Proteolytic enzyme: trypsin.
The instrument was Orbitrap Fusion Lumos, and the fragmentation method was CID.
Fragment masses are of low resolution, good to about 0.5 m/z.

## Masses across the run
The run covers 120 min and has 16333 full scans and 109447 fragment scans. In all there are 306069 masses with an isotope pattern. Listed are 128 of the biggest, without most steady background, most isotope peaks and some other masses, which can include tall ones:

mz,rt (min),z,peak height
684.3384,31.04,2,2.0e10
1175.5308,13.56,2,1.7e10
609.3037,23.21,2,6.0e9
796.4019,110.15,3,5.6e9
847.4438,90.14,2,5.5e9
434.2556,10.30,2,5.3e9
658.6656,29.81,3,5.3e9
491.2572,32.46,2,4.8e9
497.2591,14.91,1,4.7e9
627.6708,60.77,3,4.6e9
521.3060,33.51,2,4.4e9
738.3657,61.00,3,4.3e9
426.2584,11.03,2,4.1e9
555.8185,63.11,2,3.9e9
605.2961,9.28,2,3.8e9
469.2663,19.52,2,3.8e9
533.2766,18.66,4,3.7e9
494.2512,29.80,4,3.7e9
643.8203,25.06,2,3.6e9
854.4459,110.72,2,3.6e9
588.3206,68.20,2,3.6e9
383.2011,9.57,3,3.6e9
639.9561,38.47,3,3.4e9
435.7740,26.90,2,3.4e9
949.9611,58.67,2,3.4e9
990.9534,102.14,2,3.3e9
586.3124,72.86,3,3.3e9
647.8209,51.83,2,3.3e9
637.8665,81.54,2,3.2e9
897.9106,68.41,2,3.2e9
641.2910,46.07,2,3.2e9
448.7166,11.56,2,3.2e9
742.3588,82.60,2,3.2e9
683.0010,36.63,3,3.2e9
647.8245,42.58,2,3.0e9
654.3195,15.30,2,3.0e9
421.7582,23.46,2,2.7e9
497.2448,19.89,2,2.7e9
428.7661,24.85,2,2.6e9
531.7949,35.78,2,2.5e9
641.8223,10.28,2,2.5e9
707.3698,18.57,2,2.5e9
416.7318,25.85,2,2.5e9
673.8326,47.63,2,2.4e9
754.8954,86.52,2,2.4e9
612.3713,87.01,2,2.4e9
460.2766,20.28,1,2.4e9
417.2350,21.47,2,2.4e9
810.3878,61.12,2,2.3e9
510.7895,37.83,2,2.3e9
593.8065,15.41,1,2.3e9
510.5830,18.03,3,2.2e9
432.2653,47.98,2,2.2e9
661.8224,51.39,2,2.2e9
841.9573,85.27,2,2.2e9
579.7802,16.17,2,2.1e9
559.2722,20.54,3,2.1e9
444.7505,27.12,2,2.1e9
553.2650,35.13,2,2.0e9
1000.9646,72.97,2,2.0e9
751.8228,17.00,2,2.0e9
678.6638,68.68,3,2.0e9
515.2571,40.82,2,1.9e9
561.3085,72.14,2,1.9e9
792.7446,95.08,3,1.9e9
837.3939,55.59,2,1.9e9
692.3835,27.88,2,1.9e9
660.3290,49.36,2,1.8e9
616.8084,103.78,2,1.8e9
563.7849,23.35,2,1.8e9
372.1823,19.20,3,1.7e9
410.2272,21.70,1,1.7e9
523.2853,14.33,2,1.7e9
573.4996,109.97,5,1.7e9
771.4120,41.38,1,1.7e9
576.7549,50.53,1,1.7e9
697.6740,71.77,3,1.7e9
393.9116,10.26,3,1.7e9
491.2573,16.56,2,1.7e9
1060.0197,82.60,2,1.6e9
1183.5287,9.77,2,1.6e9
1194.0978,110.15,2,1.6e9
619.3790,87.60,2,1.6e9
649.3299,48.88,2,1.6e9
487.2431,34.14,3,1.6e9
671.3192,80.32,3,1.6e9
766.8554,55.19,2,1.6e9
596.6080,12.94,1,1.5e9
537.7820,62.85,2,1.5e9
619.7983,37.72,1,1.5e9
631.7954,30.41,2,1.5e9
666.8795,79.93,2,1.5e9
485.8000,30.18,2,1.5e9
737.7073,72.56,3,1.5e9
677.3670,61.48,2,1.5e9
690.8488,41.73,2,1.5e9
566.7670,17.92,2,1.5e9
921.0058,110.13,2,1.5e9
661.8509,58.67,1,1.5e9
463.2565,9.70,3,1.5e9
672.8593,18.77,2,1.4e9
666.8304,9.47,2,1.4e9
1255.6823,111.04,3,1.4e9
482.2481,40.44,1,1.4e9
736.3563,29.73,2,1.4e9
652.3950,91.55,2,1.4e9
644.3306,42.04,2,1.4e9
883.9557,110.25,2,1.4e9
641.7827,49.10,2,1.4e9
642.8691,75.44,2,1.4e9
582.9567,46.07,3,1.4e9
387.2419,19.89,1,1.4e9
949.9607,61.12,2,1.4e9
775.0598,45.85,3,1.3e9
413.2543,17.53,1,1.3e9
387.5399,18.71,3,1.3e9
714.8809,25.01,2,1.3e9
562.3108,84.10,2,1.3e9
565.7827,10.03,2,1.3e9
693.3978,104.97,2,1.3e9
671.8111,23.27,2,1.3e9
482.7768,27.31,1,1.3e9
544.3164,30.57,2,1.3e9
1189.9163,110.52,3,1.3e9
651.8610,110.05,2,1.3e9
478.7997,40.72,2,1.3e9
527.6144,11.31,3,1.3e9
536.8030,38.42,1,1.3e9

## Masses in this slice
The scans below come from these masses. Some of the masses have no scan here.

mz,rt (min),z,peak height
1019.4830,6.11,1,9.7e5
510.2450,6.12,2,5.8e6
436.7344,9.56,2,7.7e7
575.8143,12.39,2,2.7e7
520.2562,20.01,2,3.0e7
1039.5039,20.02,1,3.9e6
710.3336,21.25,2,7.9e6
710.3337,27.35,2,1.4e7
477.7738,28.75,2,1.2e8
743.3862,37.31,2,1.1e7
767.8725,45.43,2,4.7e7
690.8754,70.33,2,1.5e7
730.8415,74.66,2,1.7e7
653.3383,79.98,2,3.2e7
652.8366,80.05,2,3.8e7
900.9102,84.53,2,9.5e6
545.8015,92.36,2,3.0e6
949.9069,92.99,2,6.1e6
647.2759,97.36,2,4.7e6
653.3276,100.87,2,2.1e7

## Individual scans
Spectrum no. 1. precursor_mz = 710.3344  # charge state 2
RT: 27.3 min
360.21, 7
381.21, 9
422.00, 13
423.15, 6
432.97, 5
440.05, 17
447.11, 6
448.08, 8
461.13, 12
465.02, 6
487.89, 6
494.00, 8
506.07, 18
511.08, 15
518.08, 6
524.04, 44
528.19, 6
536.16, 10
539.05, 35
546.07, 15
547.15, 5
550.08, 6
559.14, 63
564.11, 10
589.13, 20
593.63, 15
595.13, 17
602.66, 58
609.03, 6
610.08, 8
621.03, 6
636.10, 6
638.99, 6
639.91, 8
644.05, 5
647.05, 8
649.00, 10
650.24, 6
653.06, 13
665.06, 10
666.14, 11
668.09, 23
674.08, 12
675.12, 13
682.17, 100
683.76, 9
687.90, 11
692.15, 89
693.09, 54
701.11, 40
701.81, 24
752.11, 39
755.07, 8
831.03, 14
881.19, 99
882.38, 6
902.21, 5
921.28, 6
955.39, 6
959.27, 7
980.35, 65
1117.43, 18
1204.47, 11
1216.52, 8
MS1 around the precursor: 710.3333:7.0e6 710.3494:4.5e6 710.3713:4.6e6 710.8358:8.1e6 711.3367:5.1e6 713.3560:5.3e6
Peptide: NTSHVEYQTANR
Confidence: secure, 99%
Annotation:
881.19	y7
980.35	y8
559.14	y9^2+
602.66	y10^2+
701.11	precursor-H2O^2+
752.11	y6
539.05	b5
668.09	b6
589.13	y5
1117.43	y9
440.05	b4
511.08	a5
831.03	b7
653.06	y11^2+
422.00	b4-H2O
461.13	y4
1204.47	y10
959.27	b8
360.21	y3
882.38	y7 isotope

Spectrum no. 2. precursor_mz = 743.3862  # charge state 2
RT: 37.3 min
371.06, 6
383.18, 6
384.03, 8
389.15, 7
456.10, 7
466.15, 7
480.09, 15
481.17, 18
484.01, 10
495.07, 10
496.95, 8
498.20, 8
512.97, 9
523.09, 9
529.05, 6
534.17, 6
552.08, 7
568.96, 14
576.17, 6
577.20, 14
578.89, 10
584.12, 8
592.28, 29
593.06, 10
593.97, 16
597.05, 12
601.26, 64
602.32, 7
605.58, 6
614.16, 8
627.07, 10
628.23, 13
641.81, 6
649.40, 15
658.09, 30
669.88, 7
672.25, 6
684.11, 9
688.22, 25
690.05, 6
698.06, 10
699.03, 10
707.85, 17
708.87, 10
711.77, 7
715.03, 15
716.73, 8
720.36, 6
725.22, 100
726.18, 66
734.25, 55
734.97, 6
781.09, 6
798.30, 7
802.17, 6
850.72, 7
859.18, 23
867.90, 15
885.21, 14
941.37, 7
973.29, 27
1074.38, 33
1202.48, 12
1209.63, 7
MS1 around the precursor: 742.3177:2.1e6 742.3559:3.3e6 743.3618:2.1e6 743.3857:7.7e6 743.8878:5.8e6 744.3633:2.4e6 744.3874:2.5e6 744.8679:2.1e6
Peptide: GLLQTNGNSPDTLR
Confidence: secure, 99%
Annotation:
601.26	y5
734.25	precursor-H2O^2+
1074.38	y10
658.09	y12^2+
973.29	y9
688.22	y6
859.18	y8
715.03	y13^2+
649.40	y12-H2O^2+
885.21	b9
1202.48	y11
495.07	b5-H2O
627.07	b6
684.11	b7
512.97	b5
584.12	y5-NH3
384.03	a4
602.32	y5 isotope
389.15	y3
798.30	b8
802.17	y7
371.06	y3-H2O

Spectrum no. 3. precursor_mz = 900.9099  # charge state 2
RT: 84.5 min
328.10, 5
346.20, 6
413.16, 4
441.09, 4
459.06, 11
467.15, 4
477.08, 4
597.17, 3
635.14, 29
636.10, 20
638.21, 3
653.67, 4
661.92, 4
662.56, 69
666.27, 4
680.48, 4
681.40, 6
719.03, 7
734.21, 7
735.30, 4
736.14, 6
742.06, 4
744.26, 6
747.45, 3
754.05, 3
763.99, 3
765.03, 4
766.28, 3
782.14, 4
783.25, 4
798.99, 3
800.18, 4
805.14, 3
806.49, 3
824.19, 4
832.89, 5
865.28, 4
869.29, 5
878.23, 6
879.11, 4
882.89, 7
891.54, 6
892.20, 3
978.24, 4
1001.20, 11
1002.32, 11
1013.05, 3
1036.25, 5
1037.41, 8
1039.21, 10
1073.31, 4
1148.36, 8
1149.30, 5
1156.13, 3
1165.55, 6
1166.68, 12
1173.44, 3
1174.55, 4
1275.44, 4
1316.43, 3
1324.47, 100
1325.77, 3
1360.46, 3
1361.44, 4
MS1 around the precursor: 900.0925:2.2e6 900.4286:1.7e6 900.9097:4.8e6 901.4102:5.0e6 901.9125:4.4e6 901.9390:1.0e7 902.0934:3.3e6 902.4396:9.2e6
Peptide: no reliable match

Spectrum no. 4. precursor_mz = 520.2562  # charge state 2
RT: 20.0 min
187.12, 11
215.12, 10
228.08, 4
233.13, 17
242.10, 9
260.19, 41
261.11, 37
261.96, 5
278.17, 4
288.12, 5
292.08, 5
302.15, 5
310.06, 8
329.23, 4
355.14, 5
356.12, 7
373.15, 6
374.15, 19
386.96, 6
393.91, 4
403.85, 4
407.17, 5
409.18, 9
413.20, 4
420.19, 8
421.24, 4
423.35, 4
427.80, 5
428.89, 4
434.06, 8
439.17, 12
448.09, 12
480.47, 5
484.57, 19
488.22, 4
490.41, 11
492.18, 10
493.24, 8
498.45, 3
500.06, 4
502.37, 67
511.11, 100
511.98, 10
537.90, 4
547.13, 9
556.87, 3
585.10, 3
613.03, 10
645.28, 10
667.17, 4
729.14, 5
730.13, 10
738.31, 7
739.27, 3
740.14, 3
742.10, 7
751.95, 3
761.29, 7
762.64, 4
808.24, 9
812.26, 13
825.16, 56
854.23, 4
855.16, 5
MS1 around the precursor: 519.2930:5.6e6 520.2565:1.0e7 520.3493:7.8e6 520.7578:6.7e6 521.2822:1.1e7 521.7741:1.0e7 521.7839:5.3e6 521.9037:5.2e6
Peptide: TLSAEEFSR
Confidence: secure, 99%
Annotation:
511.11	precursor-H2O^2+
502.37	b5
825.16	y7
187.12	a2
215.12	b2
808.24	y7-NH3
409.18	y3
738.31	y6
373.15	b4
355.14	b4-H2O
302.15	b3
667.17	y5
739.27	y6 isotope

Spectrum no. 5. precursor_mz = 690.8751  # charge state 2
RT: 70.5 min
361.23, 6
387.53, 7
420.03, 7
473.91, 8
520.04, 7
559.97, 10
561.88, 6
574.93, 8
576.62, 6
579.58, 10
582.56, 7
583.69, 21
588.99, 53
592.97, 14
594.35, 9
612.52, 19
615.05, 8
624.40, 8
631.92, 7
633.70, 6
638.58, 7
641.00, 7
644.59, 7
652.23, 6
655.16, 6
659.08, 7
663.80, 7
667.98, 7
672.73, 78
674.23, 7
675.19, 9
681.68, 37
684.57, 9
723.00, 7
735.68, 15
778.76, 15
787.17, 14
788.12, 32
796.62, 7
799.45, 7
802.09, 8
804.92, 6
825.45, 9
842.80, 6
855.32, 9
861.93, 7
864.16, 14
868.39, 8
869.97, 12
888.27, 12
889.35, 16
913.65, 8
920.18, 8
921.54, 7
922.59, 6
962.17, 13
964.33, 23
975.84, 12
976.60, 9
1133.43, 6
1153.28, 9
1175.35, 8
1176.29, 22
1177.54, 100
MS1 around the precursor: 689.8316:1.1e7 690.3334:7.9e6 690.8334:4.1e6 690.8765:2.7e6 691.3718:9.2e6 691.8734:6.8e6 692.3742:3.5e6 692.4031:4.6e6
Peptide: GVTFSTPTDIITK selected as M+1
Confidence: secure, 99%
Annotation:
588.99	y5
787.17	y7
592.97	b6
888.27	y8
574.93	b6-H2O

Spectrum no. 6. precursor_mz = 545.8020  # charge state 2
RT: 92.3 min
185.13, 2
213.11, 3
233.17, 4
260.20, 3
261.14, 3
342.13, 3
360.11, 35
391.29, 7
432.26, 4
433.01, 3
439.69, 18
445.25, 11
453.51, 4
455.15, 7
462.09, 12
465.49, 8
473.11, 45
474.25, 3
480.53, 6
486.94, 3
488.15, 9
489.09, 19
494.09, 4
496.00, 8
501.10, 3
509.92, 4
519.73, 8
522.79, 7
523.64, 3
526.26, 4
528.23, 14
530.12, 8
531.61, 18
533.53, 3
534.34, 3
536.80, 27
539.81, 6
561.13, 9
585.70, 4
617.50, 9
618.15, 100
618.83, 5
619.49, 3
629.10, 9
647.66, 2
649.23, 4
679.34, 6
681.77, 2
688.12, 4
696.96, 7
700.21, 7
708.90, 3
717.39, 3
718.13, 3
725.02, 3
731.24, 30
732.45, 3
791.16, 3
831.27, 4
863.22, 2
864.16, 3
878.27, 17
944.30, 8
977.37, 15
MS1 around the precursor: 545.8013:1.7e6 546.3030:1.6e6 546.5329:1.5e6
Peptide: DPFLGVAMLK
Confidence: secure, 99%
Annotation:
618.15	y6
473.11	b4
360.11	b3
731.24	y7
536.80	precursor-H2O^2+
439.69	y8^2+
878.27	y8
462.09	y4
488.15	y9^2+
561.13	y5
629.10	b6
530.12	b5
944.30	b9
700.21	b7
455.15	b4-H2O
831.27	b8
474.25	b4 isotope

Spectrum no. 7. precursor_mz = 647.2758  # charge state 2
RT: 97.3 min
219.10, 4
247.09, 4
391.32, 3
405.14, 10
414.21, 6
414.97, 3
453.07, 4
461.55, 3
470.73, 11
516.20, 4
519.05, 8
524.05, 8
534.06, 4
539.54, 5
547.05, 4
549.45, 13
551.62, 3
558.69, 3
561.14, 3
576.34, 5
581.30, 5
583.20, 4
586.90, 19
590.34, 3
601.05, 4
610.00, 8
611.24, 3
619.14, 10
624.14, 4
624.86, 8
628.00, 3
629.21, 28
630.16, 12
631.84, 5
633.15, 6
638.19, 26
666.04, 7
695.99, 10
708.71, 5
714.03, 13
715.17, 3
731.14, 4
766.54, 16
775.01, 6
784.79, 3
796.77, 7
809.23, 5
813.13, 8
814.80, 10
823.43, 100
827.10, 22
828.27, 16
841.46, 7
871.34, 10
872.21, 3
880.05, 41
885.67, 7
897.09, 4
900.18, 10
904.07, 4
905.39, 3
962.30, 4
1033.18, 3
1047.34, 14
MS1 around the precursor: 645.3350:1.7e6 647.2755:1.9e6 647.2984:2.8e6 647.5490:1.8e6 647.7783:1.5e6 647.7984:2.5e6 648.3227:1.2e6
Peptide: DMFSFFEENK
Confidence: secure, 99%
Annotation:
638.19	precursor-H2O^2+
1047.34	y8
900.18	y7
519.05	y4
524.05	y8^2+
813.13	y6
610.00	b5-H2O
666.04	y5
775.01	b6
453.07	a4
247.09	b2
904.07	b7
628.00	b5
1033.18	b8

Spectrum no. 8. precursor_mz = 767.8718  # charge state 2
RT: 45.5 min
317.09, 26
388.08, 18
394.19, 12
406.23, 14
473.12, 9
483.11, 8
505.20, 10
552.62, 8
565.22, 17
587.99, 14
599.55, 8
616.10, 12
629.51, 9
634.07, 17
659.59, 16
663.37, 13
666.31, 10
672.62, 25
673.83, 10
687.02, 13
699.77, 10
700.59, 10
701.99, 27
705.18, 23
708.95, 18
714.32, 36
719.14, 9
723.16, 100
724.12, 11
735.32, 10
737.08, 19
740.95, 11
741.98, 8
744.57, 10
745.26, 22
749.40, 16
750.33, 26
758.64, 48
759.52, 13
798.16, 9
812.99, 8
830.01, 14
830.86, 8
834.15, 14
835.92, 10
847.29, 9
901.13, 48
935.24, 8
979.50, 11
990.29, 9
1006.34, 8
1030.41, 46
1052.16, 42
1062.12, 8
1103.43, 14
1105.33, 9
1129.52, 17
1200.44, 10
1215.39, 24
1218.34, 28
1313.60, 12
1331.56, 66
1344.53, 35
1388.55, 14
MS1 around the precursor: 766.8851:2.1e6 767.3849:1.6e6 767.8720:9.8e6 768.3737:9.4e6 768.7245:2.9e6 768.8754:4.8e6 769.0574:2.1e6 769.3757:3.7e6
Peptide: EFEVEAQNDGVIGK
Confidence: secure, 99%
Annotation:
1331.56	b12
901.13	y9
758.64	precursor-H2O^2+
1030.41	y10
1218.34	b11
317.09	y3
705.18	b6
388.08	b3-H2O
565.22	y11^2+
1129.52	y11
634.07	b5
1388.55	b13
587.99	y6
406.23	b3
616.10	b5-H2O
1313.60	b12-H2O
505.20	b4
1200.44	b11-H2O
473.12	y5
1062.12	b9

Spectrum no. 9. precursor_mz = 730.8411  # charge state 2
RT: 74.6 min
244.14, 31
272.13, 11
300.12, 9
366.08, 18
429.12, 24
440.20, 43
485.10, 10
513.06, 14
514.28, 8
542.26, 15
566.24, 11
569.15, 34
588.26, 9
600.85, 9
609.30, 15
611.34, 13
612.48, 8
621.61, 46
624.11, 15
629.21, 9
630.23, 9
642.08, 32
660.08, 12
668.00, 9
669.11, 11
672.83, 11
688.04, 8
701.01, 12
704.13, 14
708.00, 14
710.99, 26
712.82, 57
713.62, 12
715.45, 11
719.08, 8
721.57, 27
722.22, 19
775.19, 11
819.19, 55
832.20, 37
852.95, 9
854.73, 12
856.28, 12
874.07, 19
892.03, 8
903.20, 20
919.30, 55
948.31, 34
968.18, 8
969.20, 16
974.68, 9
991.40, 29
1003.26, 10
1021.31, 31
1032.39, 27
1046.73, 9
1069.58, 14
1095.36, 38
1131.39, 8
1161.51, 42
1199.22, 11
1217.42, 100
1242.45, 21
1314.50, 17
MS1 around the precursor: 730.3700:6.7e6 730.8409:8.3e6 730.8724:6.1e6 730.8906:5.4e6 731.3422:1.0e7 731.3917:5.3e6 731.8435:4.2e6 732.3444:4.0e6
Peptide: SMFFESYEPVPK
Confidence: secure, 99%
Annotation:
1217.42	b10
819.19	y7
621.61	y10^2+
440.20	y4
1095.36	y9
948.31	y8
569.15	y5
642.08	b5
244.14	y2
1021.31	b8
1242.45	y10
366.08	b3
1314.50	b11
624.11	b5-H2O
513.06	b4
1003.26	b8-H2O
485.10	a4

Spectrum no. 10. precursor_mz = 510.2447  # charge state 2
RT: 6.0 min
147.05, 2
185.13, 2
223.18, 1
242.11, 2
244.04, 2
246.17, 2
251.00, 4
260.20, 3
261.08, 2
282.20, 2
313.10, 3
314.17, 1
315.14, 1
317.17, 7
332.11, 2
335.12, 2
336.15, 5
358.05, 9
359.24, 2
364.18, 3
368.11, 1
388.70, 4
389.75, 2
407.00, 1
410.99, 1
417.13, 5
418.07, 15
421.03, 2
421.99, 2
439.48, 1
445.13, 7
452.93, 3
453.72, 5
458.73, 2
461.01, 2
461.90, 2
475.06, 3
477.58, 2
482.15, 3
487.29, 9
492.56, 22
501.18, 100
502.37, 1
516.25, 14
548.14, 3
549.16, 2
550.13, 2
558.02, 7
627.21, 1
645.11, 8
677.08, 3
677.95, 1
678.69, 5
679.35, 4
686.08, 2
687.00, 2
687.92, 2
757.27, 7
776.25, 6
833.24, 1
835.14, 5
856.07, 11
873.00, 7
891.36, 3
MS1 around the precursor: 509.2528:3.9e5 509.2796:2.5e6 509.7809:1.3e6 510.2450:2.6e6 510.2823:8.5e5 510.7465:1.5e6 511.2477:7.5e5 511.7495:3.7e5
Peptide: QDMEAQAVK
Confidence: secure, 99%
Annotation:
501.18	precursor-H2O^2+
516.25	y5
856.07	b8-NH3
358.05	b3-NH3
645.11	y6
757.27	b7-NH3
317.17	y3
445.13	y4
558.02	b5-NH3
776.25	y7
388.70	y7^2+
891.36	y8
359.24	b3-NH3 isotope
246.17	y2
147.05	y1

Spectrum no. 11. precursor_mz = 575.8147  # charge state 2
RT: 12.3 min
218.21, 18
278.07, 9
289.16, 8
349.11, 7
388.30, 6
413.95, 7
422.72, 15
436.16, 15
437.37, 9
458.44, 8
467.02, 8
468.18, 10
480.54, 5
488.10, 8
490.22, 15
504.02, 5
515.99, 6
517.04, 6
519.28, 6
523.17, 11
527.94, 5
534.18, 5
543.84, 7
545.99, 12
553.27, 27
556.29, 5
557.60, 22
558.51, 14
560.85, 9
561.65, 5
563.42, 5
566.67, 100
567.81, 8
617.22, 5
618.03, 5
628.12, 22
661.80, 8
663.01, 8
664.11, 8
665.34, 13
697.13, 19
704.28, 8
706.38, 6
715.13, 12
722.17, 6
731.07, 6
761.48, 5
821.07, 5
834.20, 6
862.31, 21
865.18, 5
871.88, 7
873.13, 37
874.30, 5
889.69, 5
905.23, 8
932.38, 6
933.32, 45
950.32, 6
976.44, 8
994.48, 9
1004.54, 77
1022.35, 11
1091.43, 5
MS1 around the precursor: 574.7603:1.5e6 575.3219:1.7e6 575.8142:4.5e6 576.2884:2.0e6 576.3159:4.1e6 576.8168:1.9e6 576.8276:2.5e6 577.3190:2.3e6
Peptide: REAGTLSFAAK
Confidence: secure, 99%
Annotation:
566.67	precursor-H2O^2+
1004.54	b10
933.32	b9
628.12	b6
862.31	b8
697.13	b7-H2O
218.21	y2
436.16	y4
715.13	b7
523.17	y5
994.48	y10
976.44	y10-H2O or a10
289.16	y3
413.95	b4

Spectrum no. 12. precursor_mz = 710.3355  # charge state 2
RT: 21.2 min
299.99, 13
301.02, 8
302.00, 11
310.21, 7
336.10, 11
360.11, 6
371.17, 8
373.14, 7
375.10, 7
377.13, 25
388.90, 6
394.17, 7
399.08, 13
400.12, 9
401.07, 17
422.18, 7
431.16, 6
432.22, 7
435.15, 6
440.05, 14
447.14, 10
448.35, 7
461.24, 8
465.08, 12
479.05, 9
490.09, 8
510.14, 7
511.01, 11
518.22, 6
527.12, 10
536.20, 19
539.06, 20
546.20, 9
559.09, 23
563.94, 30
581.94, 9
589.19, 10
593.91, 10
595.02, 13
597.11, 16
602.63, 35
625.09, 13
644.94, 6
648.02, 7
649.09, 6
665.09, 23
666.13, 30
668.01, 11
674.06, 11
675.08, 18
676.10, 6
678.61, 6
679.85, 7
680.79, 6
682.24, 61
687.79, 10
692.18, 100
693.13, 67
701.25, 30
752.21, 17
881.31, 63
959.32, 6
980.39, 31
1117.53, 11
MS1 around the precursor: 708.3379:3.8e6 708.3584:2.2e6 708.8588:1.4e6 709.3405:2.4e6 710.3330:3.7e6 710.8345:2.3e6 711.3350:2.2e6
The same precursor as scan 1, but 6 min earlier. Shared peaks include scan 1's y4, y5, y6, y7, y8, y9, y9^2+ and y10^2+.
Peptide: NTSHVEYQTANR
Confidence: secure, 99%
Annotation:
881.31	y7
602.63	y10^2+
980.39	y8
701.25	precursor-H2O^2+
559.09	y9^2+
539.06	b5
752.21	y6
440.05	b4
1117.53	y9
589.19	y5
461.24	y4
422.18	b4-H2O
959.32	b8
360.11	y3

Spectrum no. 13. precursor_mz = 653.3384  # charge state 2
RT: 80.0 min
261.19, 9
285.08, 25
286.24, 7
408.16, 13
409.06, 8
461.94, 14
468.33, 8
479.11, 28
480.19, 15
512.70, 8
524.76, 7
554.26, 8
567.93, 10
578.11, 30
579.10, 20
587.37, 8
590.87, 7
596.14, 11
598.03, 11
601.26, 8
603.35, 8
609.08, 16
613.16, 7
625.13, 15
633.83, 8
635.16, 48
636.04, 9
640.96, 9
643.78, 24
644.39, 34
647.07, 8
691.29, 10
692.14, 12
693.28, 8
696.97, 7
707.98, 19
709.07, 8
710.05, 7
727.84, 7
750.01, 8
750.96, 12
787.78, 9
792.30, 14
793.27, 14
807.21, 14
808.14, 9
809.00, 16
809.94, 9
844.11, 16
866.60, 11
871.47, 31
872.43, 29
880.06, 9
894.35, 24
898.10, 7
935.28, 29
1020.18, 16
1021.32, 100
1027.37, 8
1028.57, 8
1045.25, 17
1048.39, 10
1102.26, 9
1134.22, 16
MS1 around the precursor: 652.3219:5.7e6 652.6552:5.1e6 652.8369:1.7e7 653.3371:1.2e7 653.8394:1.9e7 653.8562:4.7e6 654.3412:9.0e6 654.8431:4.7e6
Peptide: NGLC[Nethylmaleimide]TIVAFNK selected as M+1
Confidence: secure, 99%
Annotation:
578.11	y5
479.11	y4
285.08	b3
643.78	precursor-H2O^2+
792.30	y7
408.16	y3
691.29	y6
261.19	y2
1027.37	b9-NH3

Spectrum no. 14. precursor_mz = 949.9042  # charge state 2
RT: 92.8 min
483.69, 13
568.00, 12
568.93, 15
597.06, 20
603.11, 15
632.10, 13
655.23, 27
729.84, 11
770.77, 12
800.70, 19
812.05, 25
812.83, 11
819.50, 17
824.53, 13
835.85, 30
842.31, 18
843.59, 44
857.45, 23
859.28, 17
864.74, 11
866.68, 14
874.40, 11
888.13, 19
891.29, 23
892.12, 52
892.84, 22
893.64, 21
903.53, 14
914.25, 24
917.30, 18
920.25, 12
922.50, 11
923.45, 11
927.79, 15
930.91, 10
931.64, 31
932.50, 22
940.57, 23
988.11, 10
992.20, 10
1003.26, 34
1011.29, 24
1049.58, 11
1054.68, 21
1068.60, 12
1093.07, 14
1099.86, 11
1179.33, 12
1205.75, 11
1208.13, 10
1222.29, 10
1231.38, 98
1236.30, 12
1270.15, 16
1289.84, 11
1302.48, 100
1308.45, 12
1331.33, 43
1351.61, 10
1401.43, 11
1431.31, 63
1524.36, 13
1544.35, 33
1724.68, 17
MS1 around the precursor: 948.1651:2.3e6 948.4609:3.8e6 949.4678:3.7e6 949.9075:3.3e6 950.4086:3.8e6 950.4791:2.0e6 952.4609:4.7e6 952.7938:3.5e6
Peptide: LVAALEAC[Nethylmaleimide]DC[Nethylmaleimide]GC[Nethylmaleimide]AER
Confidence: secure, 99%
Annotation:
1302.48	y9
1231.38	y8
1431.31	y10
843.59	y13^2+
1003.26	y7
1544.35	y11
1011.29	b9
940.57	precursor-H2O^2+
597.06	b6
888.13	y6
1724.68	b14
603.11	y4
1524.36	b12

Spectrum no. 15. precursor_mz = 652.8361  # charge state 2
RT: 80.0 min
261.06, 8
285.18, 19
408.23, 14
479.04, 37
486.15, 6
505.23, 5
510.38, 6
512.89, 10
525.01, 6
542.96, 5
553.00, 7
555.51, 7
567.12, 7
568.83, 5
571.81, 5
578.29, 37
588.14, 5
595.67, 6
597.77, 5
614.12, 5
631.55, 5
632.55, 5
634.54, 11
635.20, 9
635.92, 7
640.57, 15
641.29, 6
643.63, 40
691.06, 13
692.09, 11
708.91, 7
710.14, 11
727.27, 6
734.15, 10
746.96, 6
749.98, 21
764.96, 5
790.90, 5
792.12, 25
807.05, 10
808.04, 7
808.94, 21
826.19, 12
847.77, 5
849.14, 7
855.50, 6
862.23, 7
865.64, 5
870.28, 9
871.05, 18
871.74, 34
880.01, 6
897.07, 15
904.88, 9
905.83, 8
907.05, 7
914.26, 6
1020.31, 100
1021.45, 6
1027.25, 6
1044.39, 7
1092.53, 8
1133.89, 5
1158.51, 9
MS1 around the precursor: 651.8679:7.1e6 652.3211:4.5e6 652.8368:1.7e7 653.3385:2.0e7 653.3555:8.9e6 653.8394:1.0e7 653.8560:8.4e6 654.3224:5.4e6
Peptide: NGLC[Nethylmaleimide]TIVAFNK
Confidence: secure, 99%
Annotation:
1020.31	y8
643.63	precursor-H2O^2+
479.04	y4
578.29	y5
792.12	y7
285.18	b3
897.07	b8
408.23	y3
691.06	y6
826.19	b7
710.14	b6-NH3
512.89	b4
1158.51	b10
261.06	y2
1044.39	b9
567.12	y9^2+
1027.25	b9-NH3
595.67	y10^2+
727.27	b6
1021.45	y8 isotope
614.12	b5

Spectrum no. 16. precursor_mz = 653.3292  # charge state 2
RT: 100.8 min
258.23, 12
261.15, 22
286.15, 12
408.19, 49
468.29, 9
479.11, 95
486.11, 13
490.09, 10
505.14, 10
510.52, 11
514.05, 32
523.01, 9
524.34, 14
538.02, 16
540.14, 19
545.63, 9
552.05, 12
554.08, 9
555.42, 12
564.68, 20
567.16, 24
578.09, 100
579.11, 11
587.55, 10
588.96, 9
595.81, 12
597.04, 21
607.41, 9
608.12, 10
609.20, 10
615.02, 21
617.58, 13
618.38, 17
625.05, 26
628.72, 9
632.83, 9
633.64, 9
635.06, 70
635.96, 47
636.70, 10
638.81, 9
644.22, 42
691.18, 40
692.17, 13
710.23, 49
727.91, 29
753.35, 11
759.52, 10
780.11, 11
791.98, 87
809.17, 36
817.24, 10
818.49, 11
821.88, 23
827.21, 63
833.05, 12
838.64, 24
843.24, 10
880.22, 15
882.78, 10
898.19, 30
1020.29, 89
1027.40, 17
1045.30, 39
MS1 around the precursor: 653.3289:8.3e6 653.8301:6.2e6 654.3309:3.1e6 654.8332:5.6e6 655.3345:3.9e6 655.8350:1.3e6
Compared with scan 15, this peptide measures about 0.99 Da heavier. The peaks in common include scan 15's y3, y4, y5, y6, y8, y9^2+ and y10^2+.
Peptide: N[Deamidated]GLC[Nethylmaleimide]TIVAFNK
Confidence: secure, 99%
Annotation:
578.09	y5
479.11	y4
1020.29	y8
827.21	b7
408.19	y3
644.22	precursor-H2O^2+
691.18	y6
1045.30	b9
809.17	b7-H2O
514.05	b4
898.19	b8
567.16	y9^2+
597.04	b5-H2O
615.02	b5
880.22	b8-H2O
692.17	y6 isotope
595.81	y10^2+
579.11	y5 isotope
510.52	y8^2+

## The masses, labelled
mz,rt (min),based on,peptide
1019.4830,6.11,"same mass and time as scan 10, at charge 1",QDMEAQAVK
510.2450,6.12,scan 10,QDMEAQAVK
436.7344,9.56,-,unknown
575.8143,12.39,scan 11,REAGTLSFAAK
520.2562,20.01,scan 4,TLSAEEFSR
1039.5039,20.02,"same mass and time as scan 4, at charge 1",TLSAEEFSR
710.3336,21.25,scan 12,NTSHVEYQTANR
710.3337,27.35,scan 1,NTSHVEYQTANR
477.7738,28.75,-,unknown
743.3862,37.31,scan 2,GLLQTNGNSPDTLR
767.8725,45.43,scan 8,EFEVEAQNDGVIGK
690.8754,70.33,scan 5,GVTFSTPTDIITK selected as M+1
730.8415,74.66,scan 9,SMFFESYEPVPK
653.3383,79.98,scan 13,NGLC[Nethylmaleimide]TIVAFNK selected as M+1
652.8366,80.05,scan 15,NGLC[Nethylmaleimide]TIVAFNK
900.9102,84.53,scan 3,unknown
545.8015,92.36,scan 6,DPFLGVAMLK
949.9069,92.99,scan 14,LVAALEAC[Nethylmaleimide]DC[Nethylmaleimide]GC[Nethylmaleimide]AER
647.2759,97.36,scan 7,DMFSFFEENK
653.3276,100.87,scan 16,N[Deamidated]GLC[Nethylmaleimide]TIVAFNK